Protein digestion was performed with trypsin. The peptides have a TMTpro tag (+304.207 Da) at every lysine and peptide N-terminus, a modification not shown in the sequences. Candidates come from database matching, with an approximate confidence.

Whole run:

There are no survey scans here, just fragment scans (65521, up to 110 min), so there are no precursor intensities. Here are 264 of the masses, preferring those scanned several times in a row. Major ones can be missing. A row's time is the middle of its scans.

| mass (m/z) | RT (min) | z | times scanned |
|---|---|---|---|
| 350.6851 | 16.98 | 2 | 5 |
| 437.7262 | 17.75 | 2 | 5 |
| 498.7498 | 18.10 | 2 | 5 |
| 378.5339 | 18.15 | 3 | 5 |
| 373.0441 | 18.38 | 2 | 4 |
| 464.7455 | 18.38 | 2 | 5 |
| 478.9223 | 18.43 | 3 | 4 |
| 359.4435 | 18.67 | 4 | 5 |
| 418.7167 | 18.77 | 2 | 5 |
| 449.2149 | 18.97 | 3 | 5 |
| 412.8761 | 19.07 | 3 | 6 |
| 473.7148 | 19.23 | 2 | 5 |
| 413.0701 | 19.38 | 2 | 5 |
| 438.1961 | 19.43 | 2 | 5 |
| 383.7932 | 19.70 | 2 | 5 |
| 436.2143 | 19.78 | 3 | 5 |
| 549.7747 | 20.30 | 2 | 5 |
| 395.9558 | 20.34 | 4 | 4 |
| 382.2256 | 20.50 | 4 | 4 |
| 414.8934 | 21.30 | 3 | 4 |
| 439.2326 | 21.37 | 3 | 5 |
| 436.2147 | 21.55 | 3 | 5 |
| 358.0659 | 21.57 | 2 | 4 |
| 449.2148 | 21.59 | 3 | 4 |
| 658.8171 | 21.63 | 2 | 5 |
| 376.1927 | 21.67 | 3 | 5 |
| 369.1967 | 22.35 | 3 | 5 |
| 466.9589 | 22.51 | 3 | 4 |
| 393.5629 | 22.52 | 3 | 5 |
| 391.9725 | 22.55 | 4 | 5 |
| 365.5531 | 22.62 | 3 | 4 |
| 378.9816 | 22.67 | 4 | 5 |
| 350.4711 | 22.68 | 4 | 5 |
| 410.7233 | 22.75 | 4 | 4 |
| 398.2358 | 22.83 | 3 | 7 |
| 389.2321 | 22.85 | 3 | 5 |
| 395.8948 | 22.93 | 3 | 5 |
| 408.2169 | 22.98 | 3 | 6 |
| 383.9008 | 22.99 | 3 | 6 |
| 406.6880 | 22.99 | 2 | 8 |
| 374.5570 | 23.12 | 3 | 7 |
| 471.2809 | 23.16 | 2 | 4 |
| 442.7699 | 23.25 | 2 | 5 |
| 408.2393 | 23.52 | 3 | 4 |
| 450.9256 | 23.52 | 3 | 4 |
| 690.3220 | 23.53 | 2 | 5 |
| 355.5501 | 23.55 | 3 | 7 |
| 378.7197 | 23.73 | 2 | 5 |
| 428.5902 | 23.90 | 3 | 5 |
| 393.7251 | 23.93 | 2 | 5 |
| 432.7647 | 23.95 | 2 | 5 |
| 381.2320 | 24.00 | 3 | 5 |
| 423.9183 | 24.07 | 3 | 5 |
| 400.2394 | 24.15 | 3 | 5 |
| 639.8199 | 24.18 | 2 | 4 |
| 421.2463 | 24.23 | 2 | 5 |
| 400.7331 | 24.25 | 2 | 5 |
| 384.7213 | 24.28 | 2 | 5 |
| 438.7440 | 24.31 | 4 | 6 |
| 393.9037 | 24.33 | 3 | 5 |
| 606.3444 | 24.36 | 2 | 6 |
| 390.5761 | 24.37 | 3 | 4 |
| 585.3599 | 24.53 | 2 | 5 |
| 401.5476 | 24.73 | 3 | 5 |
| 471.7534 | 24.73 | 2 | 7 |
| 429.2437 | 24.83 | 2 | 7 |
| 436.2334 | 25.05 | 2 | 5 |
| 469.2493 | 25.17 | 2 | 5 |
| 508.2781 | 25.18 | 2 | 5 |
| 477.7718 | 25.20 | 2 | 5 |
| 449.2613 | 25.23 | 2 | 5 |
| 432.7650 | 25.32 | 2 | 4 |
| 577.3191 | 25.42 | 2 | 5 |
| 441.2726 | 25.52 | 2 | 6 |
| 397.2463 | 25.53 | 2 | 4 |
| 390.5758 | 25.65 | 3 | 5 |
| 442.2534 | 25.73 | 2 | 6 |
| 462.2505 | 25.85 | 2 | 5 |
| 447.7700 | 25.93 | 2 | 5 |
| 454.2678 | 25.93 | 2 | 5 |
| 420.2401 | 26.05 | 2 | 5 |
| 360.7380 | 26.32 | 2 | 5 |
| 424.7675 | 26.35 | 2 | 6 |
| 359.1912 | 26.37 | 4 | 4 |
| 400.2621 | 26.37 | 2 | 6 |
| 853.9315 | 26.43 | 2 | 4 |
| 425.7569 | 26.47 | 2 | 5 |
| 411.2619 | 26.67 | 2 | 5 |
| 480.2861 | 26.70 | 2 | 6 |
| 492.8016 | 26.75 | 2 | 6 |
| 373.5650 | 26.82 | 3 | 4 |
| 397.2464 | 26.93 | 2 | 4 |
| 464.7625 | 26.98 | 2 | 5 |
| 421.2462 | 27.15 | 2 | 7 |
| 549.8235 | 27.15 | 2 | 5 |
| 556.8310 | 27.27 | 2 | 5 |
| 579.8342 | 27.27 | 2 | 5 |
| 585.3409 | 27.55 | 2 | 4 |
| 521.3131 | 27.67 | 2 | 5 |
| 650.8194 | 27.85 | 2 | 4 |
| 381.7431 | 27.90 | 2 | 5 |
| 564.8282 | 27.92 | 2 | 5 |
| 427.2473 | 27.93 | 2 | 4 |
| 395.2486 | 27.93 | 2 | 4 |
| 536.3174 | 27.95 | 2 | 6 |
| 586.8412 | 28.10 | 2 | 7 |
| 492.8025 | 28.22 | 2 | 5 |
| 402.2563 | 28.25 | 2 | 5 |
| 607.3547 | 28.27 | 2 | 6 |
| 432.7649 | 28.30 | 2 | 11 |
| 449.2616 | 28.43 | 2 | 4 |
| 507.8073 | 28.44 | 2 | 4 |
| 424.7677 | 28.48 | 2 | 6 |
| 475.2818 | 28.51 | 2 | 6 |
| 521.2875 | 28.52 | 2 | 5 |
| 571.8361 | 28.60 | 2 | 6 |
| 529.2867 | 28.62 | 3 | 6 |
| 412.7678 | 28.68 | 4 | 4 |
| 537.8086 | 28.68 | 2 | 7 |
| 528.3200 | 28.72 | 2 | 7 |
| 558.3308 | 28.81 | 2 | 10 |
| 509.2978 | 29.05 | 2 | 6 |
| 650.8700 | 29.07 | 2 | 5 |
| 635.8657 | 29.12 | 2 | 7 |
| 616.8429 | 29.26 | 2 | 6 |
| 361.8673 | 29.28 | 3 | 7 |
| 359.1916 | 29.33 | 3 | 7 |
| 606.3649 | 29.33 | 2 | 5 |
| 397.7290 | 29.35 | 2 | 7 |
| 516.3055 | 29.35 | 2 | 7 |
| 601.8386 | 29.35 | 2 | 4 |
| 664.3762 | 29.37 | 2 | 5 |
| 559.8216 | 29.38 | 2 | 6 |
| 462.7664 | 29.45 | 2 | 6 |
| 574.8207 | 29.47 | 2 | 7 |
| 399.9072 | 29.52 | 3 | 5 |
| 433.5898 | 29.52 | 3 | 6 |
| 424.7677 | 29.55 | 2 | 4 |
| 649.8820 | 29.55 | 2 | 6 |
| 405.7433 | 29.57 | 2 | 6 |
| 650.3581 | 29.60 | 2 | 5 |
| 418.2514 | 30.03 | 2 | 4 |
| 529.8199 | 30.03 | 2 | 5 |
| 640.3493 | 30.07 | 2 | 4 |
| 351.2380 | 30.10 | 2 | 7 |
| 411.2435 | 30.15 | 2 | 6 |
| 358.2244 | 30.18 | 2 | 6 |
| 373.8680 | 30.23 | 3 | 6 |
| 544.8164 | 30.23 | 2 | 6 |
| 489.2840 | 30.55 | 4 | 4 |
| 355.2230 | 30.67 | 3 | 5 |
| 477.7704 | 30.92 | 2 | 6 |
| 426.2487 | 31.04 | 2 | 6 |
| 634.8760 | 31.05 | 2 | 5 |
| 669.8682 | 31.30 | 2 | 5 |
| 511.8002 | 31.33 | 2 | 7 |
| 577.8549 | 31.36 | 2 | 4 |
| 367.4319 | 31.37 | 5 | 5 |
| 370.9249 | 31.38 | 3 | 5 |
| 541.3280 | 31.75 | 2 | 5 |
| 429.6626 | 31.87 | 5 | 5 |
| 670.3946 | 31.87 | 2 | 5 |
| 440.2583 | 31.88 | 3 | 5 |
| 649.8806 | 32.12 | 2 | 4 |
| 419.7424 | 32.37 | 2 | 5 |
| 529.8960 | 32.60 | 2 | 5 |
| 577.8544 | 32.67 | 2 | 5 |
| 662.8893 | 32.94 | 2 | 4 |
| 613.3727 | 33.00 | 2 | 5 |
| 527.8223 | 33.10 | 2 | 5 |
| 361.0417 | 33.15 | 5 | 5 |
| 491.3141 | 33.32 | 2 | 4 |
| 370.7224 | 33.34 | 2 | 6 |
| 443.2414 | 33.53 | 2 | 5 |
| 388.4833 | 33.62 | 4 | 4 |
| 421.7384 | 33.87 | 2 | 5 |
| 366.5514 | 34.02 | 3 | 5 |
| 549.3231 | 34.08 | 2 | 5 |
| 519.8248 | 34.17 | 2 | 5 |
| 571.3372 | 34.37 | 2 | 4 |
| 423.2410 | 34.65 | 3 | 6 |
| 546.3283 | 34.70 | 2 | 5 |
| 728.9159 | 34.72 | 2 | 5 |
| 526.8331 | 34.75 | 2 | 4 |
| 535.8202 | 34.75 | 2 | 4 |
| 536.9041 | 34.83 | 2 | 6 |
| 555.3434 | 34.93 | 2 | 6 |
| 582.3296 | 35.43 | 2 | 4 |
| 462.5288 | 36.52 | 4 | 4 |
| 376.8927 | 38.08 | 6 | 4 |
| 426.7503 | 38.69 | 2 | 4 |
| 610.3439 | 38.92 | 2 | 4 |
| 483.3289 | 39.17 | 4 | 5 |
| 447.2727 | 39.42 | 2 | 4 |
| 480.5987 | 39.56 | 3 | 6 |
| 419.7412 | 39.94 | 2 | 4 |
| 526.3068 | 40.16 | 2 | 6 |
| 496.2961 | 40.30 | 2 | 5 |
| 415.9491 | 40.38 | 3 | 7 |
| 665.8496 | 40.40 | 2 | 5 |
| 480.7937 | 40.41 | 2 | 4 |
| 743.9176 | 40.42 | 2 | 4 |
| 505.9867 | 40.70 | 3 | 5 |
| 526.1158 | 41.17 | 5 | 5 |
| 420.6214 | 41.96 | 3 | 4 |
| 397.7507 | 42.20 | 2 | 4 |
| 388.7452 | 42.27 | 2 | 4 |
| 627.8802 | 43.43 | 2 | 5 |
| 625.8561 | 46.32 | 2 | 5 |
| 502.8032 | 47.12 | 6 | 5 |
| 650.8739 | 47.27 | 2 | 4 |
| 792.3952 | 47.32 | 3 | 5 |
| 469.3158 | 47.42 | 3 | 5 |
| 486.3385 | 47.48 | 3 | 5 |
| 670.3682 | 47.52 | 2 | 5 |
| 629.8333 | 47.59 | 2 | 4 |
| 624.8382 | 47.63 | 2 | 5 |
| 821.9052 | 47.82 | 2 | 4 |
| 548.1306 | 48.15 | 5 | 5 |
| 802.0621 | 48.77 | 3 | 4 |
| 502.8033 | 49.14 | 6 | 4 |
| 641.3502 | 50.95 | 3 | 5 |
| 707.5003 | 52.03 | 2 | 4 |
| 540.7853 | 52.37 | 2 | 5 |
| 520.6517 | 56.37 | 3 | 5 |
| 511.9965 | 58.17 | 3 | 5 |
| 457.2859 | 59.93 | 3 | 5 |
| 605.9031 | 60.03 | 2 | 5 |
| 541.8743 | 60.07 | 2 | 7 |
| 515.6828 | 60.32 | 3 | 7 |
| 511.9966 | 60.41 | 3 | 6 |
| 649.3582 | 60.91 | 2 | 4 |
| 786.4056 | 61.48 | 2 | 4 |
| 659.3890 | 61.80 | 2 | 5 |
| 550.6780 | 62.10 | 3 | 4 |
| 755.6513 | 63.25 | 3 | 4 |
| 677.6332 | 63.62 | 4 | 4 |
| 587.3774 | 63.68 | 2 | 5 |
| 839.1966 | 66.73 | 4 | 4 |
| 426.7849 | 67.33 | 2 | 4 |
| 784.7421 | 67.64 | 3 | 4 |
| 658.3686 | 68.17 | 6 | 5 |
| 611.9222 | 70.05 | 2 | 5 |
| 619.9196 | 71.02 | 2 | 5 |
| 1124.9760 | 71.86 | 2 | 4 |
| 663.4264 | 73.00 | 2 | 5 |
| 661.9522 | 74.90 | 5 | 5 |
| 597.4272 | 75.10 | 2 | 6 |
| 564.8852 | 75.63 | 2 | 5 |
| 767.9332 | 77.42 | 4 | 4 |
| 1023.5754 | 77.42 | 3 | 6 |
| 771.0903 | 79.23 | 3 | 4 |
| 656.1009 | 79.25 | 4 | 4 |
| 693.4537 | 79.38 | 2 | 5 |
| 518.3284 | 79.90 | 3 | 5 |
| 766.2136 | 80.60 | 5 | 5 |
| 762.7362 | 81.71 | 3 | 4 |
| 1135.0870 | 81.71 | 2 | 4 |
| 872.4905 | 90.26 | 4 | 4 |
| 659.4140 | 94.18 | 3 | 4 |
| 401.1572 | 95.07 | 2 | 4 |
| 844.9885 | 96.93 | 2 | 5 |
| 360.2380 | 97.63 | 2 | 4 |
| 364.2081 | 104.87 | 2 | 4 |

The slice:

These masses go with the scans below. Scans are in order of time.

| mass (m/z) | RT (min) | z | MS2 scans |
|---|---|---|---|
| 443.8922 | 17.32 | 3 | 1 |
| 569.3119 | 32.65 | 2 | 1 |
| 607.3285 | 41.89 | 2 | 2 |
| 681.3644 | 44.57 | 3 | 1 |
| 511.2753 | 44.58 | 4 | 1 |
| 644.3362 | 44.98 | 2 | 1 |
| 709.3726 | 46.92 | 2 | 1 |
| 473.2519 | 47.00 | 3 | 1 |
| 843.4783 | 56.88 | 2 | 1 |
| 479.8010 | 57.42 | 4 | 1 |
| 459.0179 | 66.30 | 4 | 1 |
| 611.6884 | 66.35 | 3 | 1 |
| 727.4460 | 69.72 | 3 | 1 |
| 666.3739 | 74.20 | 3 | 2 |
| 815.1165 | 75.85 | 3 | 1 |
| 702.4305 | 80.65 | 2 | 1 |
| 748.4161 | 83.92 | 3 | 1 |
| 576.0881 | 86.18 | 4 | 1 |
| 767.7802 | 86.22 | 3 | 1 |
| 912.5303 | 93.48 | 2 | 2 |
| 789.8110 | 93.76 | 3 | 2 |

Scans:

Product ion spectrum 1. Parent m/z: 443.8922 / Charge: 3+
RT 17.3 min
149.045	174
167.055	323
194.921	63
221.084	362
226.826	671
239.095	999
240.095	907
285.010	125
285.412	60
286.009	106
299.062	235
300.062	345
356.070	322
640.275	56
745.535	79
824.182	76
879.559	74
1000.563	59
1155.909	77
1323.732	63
Marked peaks: no assignments
Peptide candidates: none found

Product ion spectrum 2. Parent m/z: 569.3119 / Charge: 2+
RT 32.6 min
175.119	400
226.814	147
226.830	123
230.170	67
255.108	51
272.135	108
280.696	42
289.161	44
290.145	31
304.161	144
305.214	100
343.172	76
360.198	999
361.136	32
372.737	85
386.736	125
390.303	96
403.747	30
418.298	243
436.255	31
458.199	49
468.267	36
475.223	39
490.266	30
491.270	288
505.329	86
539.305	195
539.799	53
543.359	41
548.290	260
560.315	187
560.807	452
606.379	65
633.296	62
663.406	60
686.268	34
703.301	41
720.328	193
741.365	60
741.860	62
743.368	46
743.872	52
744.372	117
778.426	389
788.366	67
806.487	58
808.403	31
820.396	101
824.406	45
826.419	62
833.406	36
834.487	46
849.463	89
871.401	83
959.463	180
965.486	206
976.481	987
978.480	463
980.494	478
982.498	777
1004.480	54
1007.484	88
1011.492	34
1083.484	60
Marked peaks: 175.12 y(1) +R; 289.16 y(2) +N; 360.20 y(3) +A; 475.22 y(4) +D; 633.30 y(6) +TG; 720.33 y(7) +S; 418.30 b(1) +I; 505.33 b(2) +S; 606.38 b(3) +T; 663.41 b(4) +G; 778.43 b(5) +D; 849.46 b(6) +A; 272.14 y(2)-17; 343.17 y(3)-17; 458.20 y(4)-17; 703.30 y(7)-17; 390.30 a(1); 361.14 int. STGD; 305.21 intact tag
Peptide candidates:
  ISTGDANR	99%

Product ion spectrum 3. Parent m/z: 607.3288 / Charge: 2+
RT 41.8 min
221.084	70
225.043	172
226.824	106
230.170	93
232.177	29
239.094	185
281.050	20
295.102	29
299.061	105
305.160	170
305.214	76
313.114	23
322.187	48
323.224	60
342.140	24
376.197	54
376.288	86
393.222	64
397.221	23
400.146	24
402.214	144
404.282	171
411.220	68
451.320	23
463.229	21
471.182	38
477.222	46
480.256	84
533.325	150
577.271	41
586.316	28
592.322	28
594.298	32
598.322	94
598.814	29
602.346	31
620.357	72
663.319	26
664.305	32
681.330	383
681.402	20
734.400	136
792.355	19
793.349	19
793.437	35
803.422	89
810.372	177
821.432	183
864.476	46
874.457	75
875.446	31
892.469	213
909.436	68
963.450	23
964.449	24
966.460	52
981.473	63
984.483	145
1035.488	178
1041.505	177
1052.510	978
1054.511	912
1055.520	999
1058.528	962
Marked peaks: 322.19 y(2) +FR; 393.22 y(3) +A; 480.26 y(4) +S; 594.30 y(5) +N; 681.33 y(6) +S; 810.37 y(7) +E; 404.28 b(1) +V; 533.33 b(2) +E; 620.36 b(3) +S; 734.40 b(4) +N; 821.43 b(5) +S; 892.47 b(6) +A; 305.16 y(2)-17; 376.20 y(3)-17; 463.23 y(4)-17; 577.27 y(5)-17; 663.32 y(6)-18; 664.31 y(6)-17; 792.36 y(7)-18; 793.35 y(7)-17; 602.35 b(3)-18; 803.42 b(5)-18; 874.46 b(6)-18; 875.45 b(6)-17; 376.29 a(1); 793.44 a(5); 864.48 a(6); 598.32 p-18^2+; 598.81 p-17^2+; 305.21 intact tag
Peptide candidates:
  VESNSAFR	99%

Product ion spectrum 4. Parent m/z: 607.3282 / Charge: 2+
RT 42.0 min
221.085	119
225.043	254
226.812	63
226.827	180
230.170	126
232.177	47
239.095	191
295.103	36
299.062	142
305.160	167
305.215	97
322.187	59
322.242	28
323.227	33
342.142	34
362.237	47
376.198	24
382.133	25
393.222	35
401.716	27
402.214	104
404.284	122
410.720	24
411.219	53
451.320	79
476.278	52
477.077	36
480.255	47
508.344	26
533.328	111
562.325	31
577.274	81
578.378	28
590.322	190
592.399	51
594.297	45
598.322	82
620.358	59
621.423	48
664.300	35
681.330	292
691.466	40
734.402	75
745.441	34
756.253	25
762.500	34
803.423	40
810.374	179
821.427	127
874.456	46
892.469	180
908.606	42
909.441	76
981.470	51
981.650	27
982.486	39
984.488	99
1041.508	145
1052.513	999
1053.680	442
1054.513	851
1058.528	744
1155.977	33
Same precursor as scan 3 and at about the same time. Shared peaks include scan 3's b(5), b(6), y(2), y(3), y(4), y(5), y(6) and y(7).
Marked peaks: 322.19 y(2) +FR; 393.22 y(3) +A; 480.26 y(4) +S; 594.30 y(5) +N; 681.33 y(6) +S; 810.37 y(7) +E; 404.28 b(1) +V; 533.33 b(2) +E; 620.36 b(3) +S; 734.40 b(4) +N; 821.43 b(5) +S; 892.47 b(6) +A; 305.16 y(2)-17; 376.20 y(3)-17; 577.27 y(5)-17; 664.30 y(6)-17; 803.42 b(5)-18; 874.46 b(6)-18; 598.32 p-18^2+; 305.22 intact tag
Peptide candidates:
  VESNSAFR	99%

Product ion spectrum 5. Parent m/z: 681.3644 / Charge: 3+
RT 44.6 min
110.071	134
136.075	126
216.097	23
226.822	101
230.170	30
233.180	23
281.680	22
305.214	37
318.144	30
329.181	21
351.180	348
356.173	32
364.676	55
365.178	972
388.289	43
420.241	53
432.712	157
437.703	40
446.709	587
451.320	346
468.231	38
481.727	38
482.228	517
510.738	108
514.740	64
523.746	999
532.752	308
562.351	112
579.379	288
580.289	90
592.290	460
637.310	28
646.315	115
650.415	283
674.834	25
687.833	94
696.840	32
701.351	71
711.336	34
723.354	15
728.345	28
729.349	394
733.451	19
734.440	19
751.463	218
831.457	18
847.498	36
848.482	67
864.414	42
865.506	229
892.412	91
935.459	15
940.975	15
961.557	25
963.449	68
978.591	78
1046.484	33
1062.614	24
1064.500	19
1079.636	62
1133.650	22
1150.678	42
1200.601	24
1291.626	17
Marked peaks: 451.32 y(1) +K; 579.38 y(2) +Q; 650.42 y(3) +A; 751.46 y(4) +T; 865.51 y(5) +N; 978.59 y(6) +L; 1079.64 y(7) +T; 1150.68 y(8) +A; 420.24 b(1) +D; 592.29 b(3) +GD; 729.35 b(4) +H; 365.18 b(4)^2+; 892.41 b(5) +Y; 446.71 b(5)^2+; 963.45 b(6) +A; 482.23 b(6)^2+; 1064.50 b(7) +T; 532.75 b(7)^2+; 1291.63 b(9) +LN; 646.32 b(9)^2+; 696.84 b(10)^2+ +T; 562.35 y(2)-17; 281.68 y(2)-17^2+; 733.45 y(4)-18; 734.44 y(4)-17; 847.50 y(5)-18; 848.48 y(5)-17; 961.56 y(6)-17; 1062.61 y(7)-17; 1133.65 y(8)-17; 711.34 b(4)-18; 356.17 b(4)-18^2+; 437.70 b(5)-18^2+; 1046.48 b(7)-18; 523.75 b(7)-18^2+; 580.29 b(8)-18^2+; 637.31 b(9)-18^2+; 687.83 b(10)-18^2+; 723.35 b(11)-18^2+; 701.35 a(4); 864.41 a(5); 935.46 a(6); 216.10 int. NT; 329.18 int. TLN; 110.07 immonium H; 136.08 immonium Y; 305.21 intact tag
Peptide candidates:
  DGDHYATLNTAQK	99%

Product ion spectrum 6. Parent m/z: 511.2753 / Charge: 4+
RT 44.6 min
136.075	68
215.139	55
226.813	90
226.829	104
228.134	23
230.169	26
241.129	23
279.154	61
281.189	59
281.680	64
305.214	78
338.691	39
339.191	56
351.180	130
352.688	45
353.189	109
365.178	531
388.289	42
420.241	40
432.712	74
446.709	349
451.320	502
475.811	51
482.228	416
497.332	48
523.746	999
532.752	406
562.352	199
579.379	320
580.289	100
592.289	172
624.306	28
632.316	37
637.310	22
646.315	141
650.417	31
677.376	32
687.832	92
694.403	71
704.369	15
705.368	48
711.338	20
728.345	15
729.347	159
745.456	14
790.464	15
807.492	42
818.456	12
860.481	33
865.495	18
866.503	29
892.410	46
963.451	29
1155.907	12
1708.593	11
Same neutral mass as scan 5, at another charge and at about the same time. Shared peaks include scan 5's b(5)^2+, b(6), b(6)^2+, b(7)^2+, b(9)^2+, y(1), y(2) and y(3).
Marked peaks: 451.32 y(1) +K; 579.38 y(2) +Q; 650.42 y(3) +A; 420.24 b(1) +D; 592.29 b(3) +GD; 729.35 b(4) +H; 365.18 b(4)^2+; 892.41 b(5) +Y; 446.71 b(5)^2+; 963.45 b(6) +A; 482.23 b(6)^2+; 532.75 b(7)^2+ +T; 646.32 b(9)^2+ +LN; 562.35 y(2)-17; 281.68 y(2)-17^2+; 711.34 b(4)-18; 523.75 b(7)-18^2+; 580.29 b(8)-18^2+; 637.31 b(9)-18^2+; 687.83 b(10)-18^2+; 215.14 int. TL; 228.13 int. LN; 136.08 immonium Y; 305.21 intact tag
Peptide candidates:
  DGDHYATLNTAQK	99%

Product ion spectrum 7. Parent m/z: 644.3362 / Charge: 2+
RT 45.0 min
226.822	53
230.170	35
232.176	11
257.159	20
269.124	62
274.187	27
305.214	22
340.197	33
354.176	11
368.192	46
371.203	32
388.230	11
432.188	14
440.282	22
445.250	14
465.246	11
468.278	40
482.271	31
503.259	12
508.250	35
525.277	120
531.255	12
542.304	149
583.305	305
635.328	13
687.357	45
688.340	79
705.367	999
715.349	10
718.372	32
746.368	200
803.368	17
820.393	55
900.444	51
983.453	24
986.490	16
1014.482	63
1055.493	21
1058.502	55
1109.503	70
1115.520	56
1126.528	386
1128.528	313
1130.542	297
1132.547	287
Marked peaks: 274.19 y(2) +VR; 388.23 y(3) +N; 445.25 y(4) +G; 542.30 y(5) +P; 705.37 y(6) +Y; 820.39 y(7) +D; 468.28 b(1) +Y; 583.31 b(2) +D; 746.37 b(3) +Y; 900.44 b(5) +PG; 1014.48 b(6) +N; 257.16 y(2)-17; 371.20 y(3)-17; 525.28 y(5)-17; 688.34 y(6)-17; 803.37 y(7)-17; 440.28 a(1); 718.37 a(3); 986.49 a(6); 635.33 p-18^2+; 269.12 int. PGN; 368.19 int. PGNV; 432.19 int. YPGN; 305.21 intact tag
Peptide candidates:
  YDYPGNVR	99%

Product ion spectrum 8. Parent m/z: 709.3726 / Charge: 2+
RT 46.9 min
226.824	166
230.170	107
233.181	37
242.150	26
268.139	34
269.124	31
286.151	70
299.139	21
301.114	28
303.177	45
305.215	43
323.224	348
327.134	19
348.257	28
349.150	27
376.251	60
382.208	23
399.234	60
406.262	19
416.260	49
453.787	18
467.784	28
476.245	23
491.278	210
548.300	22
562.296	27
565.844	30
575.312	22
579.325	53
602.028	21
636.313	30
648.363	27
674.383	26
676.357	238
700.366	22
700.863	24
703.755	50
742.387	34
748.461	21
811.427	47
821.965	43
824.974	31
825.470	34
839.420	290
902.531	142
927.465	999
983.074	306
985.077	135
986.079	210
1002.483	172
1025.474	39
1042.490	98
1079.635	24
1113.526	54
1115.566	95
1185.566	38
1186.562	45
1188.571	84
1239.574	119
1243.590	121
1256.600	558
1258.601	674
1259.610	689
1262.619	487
Marked peaks: 303.18 y(2) +QR; 416.26 y(3) +L; 579.33 y(4) +Y; 742.39 y(5) +Y; 927.47 y(7) +GQ; 1042.49 y(8) +D; 376.25 b(1) +A; 491.28 b(2) +D; 548.30 b(3) +G; 676.36 b(4) +Q; 839.42 b(5) +Y; 1002.48 b(6) +Y; 1115.57 b(7) +L; 286.15 y(2)-17; 399.23 y(3)-17; 562.30 y(4)-17; 1025.47 y(8)-17; 348.26 a(1); 648.36 a(4); 811.43 a(5); 700.37 p-18^2+; 700.86 p-17^2+; 301.11 int. DGQ; 349.15 int. GQY; 305.22 intact tag
Peptide candidates:
  ADGQYYLQR	99%

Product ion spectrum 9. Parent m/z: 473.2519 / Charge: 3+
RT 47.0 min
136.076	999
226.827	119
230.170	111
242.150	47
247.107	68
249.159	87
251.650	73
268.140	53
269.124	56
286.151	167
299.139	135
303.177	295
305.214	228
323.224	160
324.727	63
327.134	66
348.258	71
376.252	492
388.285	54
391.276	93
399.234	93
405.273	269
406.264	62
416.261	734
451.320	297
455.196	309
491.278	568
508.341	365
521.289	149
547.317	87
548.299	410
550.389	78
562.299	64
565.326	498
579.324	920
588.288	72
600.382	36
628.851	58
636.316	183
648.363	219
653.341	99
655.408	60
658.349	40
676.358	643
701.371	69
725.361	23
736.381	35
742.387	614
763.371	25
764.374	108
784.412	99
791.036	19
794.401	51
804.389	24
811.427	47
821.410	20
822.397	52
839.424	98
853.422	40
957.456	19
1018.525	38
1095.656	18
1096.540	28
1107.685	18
The same neutral mass as scan 8, at another charge and at about the same time. Shared peaks include scan 8's b(2), b(3), b(4), b(5), y(2), y(3), y(4) and y(5).
Marked peaks: 303.18 y(2) +QR; 416.26 y(3) +L; 579.32 y(4) +Y; 742.39 y(5) +Y; 376.25 b(1) +A; 491.28 b(2) +D; 548.30 b(3) +G; 676.36 b(4) +Q; 839.42 b(5) +Y; 286.15 y(2)-17; 399.23 y(3)-17; 562.30 y(4)-17; 725.36 y(5)-17; 853.42 y(6)-17; 658.35 b(4)-18; 821.41 b(5)-18; 822.40 b(5)-17; 348.26 a(1); 648.36 a(4); 811.43 a(5); 242.15 int. LQ; 299.14 int. YY-28; 327.13 int. YY; 455.20 int. QYY; 136.08 immonium Y; 305.21 intact tag
Peptide candidates:
  ADGQYYLQR	99%

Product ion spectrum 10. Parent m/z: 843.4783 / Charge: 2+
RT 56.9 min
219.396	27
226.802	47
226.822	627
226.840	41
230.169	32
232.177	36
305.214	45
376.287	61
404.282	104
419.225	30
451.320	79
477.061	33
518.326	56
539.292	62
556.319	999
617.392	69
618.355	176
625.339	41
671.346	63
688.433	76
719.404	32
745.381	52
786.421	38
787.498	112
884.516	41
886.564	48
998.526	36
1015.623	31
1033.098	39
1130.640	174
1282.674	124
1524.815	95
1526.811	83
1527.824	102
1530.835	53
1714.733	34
Marked peaks: 556.32 y(5); 671.35 y(6) +N(deam); 998.53 y(9) +VVE; 1282.67 y(13); 404.28 b(1) +V; 518.33 b(3) +GG; 617.39 b(4) +V; 688.43 b(5) +A; 787.50 b(6) +V; 886.56 b(7) +V; 1130.64 b(9) +EN(deam); 539.29 y(5)-17; 376.29 a(1); 305.21 intact tag
Peptide candidates:
  VGGVAVVEN(deam)GPQVR	99%

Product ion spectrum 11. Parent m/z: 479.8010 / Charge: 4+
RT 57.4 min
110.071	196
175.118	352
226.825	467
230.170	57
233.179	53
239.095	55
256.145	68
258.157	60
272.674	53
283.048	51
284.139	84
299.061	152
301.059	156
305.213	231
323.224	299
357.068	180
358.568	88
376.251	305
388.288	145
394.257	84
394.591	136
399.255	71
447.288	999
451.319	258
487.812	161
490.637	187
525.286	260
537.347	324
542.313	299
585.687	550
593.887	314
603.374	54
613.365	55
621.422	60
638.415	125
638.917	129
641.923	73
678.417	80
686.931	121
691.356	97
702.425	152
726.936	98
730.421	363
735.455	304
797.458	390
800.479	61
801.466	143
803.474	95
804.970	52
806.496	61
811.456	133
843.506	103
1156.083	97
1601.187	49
Marked peaks: 175.12 y(1) +R; 542.31 y(4) +PNR; 487.81 y(5)^2+ +K; 537.35 y(6)^2+ +V; 358.57 y(6)^3+; 593.89 y(7)^2+ +L; 686.93 y(8)^2+ +W; 735.46 y(9)^2+ +P; 490.64 y(9)^3+; 376.25 b(1) +A; 447.29 b(2) +A; 730.42 b(4) +PW; 843.51 b(5) +L; 525.29 y(4)-17; 678.42 y(8)-17^2+; 726.94 y(9)-17^2+; 702.43 a(4); 256.15 int. PW-28; 284.14 int. PW; 305.21 intact tag
Peptide candidates:
  AAPWLVKPNRR	99%

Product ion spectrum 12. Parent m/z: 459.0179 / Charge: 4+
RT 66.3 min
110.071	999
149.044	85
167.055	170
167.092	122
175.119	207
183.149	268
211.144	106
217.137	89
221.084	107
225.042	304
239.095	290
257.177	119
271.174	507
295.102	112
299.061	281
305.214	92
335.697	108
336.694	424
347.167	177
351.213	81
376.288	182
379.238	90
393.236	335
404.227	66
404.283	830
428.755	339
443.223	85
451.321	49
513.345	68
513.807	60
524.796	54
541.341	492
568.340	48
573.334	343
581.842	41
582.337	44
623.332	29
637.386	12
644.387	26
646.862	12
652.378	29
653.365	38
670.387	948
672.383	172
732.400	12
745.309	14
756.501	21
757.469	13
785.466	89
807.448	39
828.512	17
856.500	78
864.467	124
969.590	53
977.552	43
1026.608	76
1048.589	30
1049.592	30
Marked peaks: 175.12 y(1) +R; 347.17 y(3) +GD; 573.33 y(5) +IL; 670.39 y(6) +P; 335.70 y(6)^2+; 807.45 y(7) +H; 404.23 y(7)^2+; 864.47 y(8) +G; 977.55 y(9) +L; 1048.59 y(10) +A; 524.80 y(10)^2+; 646.86 y(12)^2+ +ML; 404.28 b(1) +V; 541.34 b(2) +H; 271.17 b(2)^2+; 672.38 b(3) +M; 336.69 b(3)^2+; 785.47 b(4) +L; 393.24 b(4)^2+; 856.50 b(5) +A; 428.76 b(5)^2+; 969.59 b(6) +L; 1026.61 b(7) +G; 513.81 b(7)^2+; 582.34 b(8)^2+ +H; 443.22 y(4)-17; 652.38 y(6)-18; 653.37 y(6)-17; 376.29 a(1); 513.35 a(2); 644.39 a(3); 757.47 a(4); 828.51 a(5); 183.15 int. PI-28; 211.14 int. PI; 110.07 immonium H; 305.21 intact tag; 1049.59 y(10) 13C
Peptide candidates:
  VHMLALGHPILGDR	99%

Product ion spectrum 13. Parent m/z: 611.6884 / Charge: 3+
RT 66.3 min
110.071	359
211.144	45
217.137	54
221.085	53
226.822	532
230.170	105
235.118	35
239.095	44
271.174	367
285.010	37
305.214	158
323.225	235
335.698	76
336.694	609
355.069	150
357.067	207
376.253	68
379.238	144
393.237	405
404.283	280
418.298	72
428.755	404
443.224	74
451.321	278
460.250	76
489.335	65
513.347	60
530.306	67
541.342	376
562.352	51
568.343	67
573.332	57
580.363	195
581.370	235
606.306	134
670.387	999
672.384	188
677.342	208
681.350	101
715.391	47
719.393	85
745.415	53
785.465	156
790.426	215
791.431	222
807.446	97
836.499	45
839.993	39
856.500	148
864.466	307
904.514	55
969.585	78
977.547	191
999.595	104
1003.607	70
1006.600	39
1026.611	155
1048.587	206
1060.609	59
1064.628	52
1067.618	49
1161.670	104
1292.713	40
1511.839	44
Same neutral mass as scan 12, at another charge and at about the same time. Shared peaks include scan 12's b(7), y(5), y(6), y(6)^2+, y(7), y(8), y(9) and y(10).
Marked peaks: 460.25 y(4); 573.33 y(5) +I; 670.39 y(6) +P; 335.70 y(6)^2+; 807.45 y(7) +H; 864.47 y(8) +G; 977.55 y(9) +L; 1048.59 y(10) +A; 1161.67 y(11) +L; 1292.71 y(12) +M; 715.39 y(13)^2+ +H; 404.28 b(1) +V; 541.34 b(2) +H; 271.17 b(2)^2+; 672.38 b(3) +M; 336.69 b(3)^2+; 785.47 b(4) +L; 393.24 b(4)^2+; 856.50 b(5) +A; 428.76 b(5)^2+; 969.59 b(6) +L; 1026.61 b(7) +G; 443.22 y(4)-17; 790.43 y(7)-17; 513.35 a(2); 211.14 int. PI; 235.12 int. HP; 110.07 immonium H; 305.21 intact tag; 791.43 y(7)-17 13C
Peptide candidates:
  VHMLALGHPILGDR	99%

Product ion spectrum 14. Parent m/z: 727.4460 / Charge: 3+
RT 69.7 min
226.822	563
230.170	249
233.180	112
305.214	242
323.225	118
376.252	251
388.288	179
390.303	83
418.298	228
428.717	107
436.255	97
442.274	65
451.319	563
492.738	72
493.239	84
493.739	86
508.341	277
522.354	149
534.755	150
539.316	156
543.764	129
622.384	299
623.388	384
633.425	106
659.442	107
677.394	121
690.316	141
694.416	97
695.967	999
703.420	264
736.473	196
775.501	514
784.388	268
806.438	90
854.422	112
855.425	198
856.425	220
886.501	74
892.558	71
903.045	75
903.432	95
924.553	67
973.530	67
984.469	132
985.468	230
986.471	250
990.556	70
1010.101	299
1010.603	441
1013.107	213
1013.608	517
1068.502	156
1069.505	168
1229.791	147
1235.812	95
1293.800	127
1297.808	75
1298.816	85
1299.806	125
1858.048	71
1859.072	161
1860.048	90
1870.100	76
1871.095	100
Marked peaks: 451.32 y(1) +K; 522.35 y(2) +A; 775.50 y(5) +PGV; 903.05 y(11)^2+; 376.25 b(1) +A; 539.32 b(2) +Y; 886.50 b(5) +FSL; 973.53 b(6) +S; 703.42 b(7)^2+ +K; 694.42 b(7)-18^2+; 305.21 intact tag
Peptide candidates:
  AYFSLSKPGVAK	99%

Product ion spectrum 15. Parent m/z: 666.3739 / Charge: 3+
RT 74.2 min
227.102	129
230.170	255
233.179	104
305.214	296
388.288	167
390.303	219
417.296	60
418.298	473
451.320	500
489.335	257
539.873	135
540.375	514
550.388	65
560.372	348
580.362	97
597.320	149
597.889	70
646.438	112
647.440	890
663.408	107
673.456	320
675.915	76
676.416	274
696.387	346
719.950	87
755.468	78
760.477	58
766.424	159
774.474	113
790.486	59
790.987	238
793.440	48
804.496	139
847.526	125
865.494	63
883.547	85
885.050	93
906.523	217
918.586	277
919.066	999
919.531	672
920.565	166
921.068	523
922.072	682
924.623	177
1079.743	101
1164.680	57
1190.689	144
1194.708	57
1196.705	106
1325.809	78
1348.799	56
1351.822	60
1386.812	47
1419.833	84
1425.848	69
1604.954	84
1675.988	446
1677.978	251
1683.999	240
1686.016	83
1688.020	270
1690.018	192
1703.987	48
Marked peaks: 451.32 y(1) +K; 580.36 y(2) +E; 766.42 y(4) +GE; 865.49 y(5) +V; 597.32 b(2) +YE; 696.39 b(3) +V; 793.44 b(4) +P; 906.52 b(5) +L; 305.21 intact tag
Peptide candidates:
  YEVPLPEVGEEK	90%
Probably co-isolated: IAALMDKPVK, charge 3, m/z 666.76; its peaks: 489.34 b(2); 550.39 y(2); 560.37 b(3); 647.44 y(3); 673.46 b(4); 804.50 b(5); 1079.74 y(4); 1325.81 y(6); 1351.82 b(7)

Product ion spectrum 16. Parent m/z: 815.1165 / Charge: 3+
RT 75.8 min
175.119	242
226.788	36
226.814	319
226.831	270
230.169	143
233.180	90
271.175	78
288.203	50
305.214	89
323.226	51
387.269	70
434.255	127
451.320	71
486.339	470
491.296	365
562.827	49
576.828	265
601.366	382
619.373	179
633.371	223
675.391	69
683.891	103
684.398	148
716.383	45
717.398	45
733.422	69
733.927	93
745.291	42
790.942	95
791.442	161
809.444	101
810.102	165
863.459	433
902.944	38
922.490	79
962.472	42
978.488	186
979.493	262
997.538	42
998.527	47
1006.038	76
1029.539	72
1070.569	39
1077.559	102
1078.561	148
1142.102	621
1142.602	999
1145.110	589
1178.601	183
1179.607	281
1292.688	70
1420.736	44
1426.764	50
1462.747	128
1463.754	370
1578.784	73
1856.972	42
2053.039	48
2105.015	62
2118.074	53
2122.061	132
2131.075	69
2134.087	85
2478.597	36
Marked peaks: 175.12 y(1) +R; 288.20 y(2) +I; 387.27 y(3) +V; 486.34 y(4) +V; 601.37 y(5) +D; 716.38 y(6) +D; 863.46 y(7) +F; 978.49 y(8) +D; 1077.56 y(9) +V; 1178.60 y(10) +T; 1462.75 y(13) +GNI; 434.26 b(1) +E; 491.30 b(3)^2+ +KD; 576.83 b(5)^2+ +GN; 633.37 b(6)^2+ +I; 683.89 b(7)^2+ +T; 733.42 b(8)^2+ +V; 790.94 b(9)^2+ +D; 979.49 b(12)^2+ +FDD; 1078.56 b(14)^2+ +VV; 271.18 y(2)-17; 675.39 b(7)-17^2+; 809.44 p-17^3+; 305.21 intact tag; 684.40 b(7)^2+ 13C; 733.93 b(8)^2+ 13C; 791.44 b(9)^2+ 13C
Peptide candidates:
  EKDGNITVDFDDVVIR	99%

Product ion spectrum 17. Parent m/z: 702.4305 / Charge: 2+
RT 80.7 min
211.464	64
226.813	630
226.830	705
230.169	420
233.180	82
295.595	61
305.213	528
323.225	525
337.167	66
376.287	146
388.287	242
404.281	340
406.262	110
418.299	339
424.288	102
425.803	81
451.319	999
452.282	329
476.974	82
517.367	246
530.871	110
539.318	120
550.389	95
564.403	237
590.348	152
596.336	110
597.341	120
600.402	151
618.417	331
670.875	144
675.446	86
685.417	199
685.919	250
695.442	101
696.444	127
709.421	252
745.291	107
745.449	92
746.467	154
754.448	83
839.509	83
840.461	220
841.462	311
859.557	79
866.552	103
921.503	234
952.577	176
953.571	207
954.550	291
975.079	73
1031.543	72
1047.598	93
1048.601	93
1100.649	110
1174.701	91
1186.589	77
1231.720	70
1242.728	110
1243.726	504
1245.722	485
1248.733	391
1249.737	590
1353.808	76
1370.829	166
Marked peaks: 451.32 y(1) +K; 564.40 y(2) +L; 695.44 y(3) +M; 952.58 y(6) +SGL; 452.28 b(1) +F; 539.32 b(2) +S; 596.34 b(3) +G; 709.42 b(4) +L; 840.46 b(5) +M; 424.29 a(1); 305.21 intact tag
Peptide candidates:
  FSGLMLK	90%

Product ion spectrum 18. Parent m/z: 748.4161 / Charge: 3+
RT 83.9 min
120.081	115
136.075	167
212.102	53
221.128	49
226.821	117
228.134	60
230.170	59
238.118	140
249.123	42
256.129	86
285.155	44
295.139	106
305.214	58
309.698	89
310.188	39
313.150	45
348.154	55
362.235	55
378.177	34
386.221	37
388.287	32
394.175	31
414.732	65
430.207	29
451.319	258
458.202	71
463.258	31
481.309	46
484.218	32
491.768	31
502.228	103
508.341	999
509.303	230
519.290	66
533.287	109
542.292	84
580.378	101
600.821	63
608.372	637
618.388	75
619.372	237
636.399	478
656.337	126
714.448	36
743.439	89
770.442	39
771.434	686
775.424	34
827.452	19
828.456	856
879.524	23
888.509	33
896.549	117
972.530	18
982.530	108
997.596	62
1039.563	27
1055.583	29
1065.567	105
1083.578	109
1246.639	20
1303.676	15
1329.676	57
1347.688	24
Marked peaks: 451.32 y(1) +K; 508.34 y(2) +G; 636.40 y(3) +Q; 896.55 y(5) +FL; 997.60 y(6) +T; 362.24 b(1) +G; 509.30 b(2) +F; 608.37 b(3) +V; 771.43 b(4) +Y; 828.46 b(5) +G; 982.53 b(7) +PG; 1083.58 b(8) +T; 1246.64 b(9) +Y; 1347.69 b(10) +T; 618.39 y(3)-18; 619.37 y(3)-17; 310.19 y(3)-17^2+; 879.52 y(5)-17; 1065.57 b(8)-18; 1329.68 b(10)-18; 481.31 a(2); 580.38 a(3); 743.44 a(4); 1055.58 a(8); 212.10 int. GPG; 221.13 int. TF-28; 238.12 int. PGT-18; 249.12 int. TF; 256.13 int. PGT; 313.15 int. GPGT; 120.08 immonium F; 136.08 immonium Y; 305.21 intact tag
Peptide candidates:
  GFVYGPGTYTFLQGK	99%

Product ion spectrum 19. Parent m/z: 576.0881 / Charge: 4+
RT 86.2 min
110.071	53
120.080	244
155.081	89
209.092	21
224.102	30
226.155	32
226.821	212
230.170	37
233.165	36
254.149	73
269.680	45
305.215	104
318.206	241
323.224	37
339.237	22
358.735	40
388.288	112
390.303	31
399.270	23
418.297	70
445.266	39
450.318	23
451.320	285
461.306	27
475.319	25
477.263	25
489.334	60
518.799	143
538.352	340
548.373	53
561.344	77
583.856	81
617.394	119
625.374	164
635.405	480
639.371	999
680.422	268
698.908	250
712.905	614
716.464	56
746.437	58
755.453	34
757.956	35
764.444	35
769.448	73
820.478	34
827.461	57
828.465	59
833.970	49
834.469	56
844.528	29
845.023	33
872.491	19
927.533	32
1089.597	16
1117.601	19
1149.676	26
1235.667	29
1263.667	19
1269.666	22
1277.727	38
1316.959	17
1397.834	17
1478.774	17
Marked peaks: 451.32 y(1) +K; 538.35 y(2) +S; 269.68 y(2)^2+; 635.41 y(3) +P; 318.21 y(3)^2+; 764.44 y(4) +E; 445.27 b(5)^2+; 518.80 b(6)^2+ +F; 1149.68 b(7) +L; 1277.73 b(8) +Q; 639.37 b(8)^2+; 712.91 b(9)^2+ +F; 769.45 b(10)^2+ +I; 833.97 b(11)^2+ +E; 617.39 y(3)-18; 746.44 y(4)-18; 872.49 b(5)-17; 120.08 immonium F; 305.22 intact tag; 834.47 b(11)^2+ 13C
Peptide candidates:
  TVRPMFLQFIEPSK	99%

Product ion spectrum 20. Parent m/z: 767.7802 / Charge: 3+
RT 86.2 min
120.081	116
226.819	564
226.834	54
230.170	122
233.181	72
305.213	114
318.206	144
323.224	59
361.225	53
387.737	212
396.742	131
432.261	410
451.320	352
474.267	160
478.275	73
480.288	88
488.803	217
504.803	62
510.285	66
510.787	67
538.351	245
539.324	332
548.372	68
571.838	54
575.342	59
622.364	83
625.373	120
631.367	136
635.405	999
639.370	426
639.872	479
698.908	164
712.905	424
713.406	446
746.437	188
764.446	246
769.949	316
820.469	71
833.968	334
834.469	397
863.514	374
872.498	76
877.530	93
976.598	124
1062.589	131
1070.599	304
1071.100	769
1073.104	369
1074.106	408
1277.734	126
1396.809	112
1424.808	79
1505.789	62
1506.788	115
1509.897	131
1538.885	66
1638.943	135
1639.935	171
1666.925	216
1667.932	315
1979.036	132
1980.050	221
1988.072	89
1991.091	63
The same neutral mass as scan 19, in a different charge state and at about the same time. The peaks in common include scan 19's b(8)^2+, b(9)^2+, b(11)^2+, y(1), y(2), y(3), y(3)^2+ and y(4).
Marked peaks: 451.32 y(1) +K; 538.35 y(2) +S; 635.41 y(3) +P; 318.21 y(3)^2+; 764.45 y(4) +E; 877.53 y(5) +I; 575.34 b(7)^2+; 1277.73 b(8) +Q; 639.37 b(8)^2+; 1424.81 b(9) +F; 712.91 b(9)^2+; 1666.93 b(11) +IE; 833.97 b(11)^2+; 746.44 y(4)-18; 872.50 b(5)-17; 510.29 b(6)-17^2+; 1396.81 a(9); 1638.94 a(11); 120.08 immonium F; 305.21 intact tag; 510.79 b(6)-17^2+ 13C; 639.87 b(8)^2+ 13C; 713.41 b(9)^2+ 13C; 834.47 b(11)^2+ 13C; 1639.94 a(11) 13C; 1667.93 b(11) 13C
Peptide candidates:
  TVRPMFLQFIEPSK	99%

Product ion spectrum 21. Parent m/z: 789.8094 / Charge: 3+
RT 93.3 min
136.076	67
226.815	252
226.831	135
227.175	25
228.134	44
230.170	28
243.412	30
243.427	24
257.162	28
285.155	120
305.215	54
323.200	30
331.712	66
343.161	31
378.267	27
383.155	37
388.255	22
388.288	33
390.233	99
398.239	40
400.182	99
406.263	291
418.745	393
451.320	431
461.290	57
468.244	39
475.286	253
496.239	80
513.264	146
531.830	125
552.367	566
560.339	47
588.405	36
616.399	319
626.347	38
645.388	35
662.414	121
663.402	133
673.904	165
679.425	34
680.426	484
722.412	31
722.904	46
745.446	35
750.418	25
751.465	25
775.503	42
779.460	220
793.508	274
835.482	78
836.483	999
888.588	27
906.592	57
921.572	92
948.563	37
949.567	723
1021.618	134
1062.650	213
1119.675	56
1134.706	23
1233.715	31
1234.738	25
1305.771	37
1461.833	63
Marked peaks: 451.32 y(1) +K; 552.37 y(2) +T; 680.43 y(3) +Q; 793.51 y(4) +L; 906.59 y(5) +L; 1021.62 y(6) +D; 1134.71 y(7) +L; 1305.77 y(9) +GN; 406.26 b(1) +T; 616.40 b(3) +PL; 779.46 b(4) +Y; 836.48 b(5) +G; 949.57 b(6) +I; 1062.65 b(7) +I; 1119.68 b(8) +G; 1233.72 b(9) +N; 1461.83 b(11) +LD; 662.41 y(3)-18; 663.40 y(3)-17; 331.71 y(3)-18^2+; 775.50 y(4)-18; 388.26 y(4)-18^2+; 888.59 y(5)-18; 378.27 a(1); 588.41 a(3); 751.47 a(4); 921.57 a(6); 227.18 int. II; 228.13 int. NL; 285.16 int. IGN; 343.16 int. NLD; 398.24 int. IIGN; 400.18 int. GNLD; 136.08 immonium Y; 305.22 intact tag
Peptide candidates:
  TPLYGIIGNLDLLQTK	99%

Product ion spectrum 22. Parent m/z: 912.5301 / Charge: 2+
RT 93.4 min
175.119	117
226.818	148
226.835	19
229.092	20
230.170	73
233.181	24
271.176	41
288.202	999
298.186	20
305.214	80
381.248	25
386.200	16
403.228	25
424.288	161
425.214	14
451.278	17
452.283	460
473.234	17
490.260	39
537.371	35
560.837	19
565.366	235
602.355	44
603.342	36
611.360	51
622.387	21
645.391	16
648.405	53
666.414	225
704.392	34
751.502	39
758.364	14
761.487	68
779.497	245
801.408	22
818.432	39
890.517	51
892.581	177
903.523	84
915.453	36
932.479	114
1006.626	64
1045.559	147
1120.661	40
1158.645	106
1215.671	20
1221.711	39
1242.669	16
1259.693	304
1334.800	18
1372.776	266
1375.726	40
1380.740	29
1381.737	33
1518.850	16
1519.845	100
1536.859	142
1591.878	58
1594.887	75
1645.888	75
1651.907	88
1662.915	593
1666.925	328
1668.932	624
Marked peaks: 175.12 y(1) +R; 288.20 y(2) +I; 403.23 y(3) +D; 490.26 y(4) +S; 603.34 y(5) +L; 704.39 y(6) +T; 818.43 y(7) +N; 932.48 y(8) +N; 1045.56 y(9) +I; 1158.65 y(10) +I; 1259.69 y(11) +T; 1372.78 y(12) +I; 452.28 b(1) +F; 565.37 b(2) +I; 666.41 b(3) +T; 779.50 b(4) +I; 892.58 b(5) +I; 1006.63 b(6) +N; 1120.66 b(7) +N; 1221.71 b(8) +T; 1334.80 b(9) +L; 1536.86 b(11) +SD; 271.18 y(2)-17; 386.20 y(3)-17; 473.23 y(4)-17; 801.41 y(7)-17; 915.45 y(8)-17; 1242.67 y(11)-17; 648.41 b(3)-18; 761.49 b(4)-18; 1518.85 b(11)-18; 424.29 a(1); 537.37 a(2); 751.50 a(4); 903.52 p-18^2+; 229.09 int. NN; 305.21 intact tag
Peptide candidates:
  FITIINNTLSDIR	99%

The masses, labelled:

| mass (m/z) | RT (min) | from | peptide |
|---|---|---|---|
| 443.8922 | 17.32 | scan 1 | not assigned |
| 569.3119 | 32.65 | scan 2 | ISTGDANR |
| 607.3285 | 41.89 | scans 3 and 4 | VESNSAFR |
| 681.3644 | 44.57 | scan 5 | DGDHYATLNTAQK |
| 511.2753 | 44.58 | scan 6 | DGDHYATLNTAQK |
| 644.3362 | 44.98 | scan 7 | YDYPGNVR |
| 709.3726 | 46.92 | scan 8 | ADGQYYLQR |
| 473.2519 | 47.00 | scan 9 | ADGQYYLQR |
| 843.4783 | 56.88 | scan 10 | VGGVAVVEN(deam)GPQVR |
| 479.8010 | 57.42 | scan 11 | AAPWLVKPNRR |
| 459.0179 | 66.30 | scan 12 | VHMLALGHPILGDR |
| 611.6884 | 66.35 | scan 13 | VHMLALGHPILGDR |
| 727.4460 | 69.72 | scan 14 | AYFSLSKPGVAK |
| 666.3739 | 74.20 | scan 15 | YEVPLPEVGEEK |
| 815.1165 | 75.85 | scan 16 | EKDGNITVDFDDVVIR |
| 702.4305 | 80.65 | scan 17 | FSGLMLK |
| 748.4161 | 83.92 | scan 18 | GFVYGPGTYTFLQGK |
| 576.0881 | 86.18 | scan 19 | TVRPMFLQFIEPSK |
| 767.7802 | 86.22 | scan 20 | TVRPMFLQFIEPSK |
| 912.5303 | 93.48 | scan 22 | FITIINNTLSDIR |
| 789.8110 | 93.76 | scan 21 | TPLYGIIGNLDLLQTK |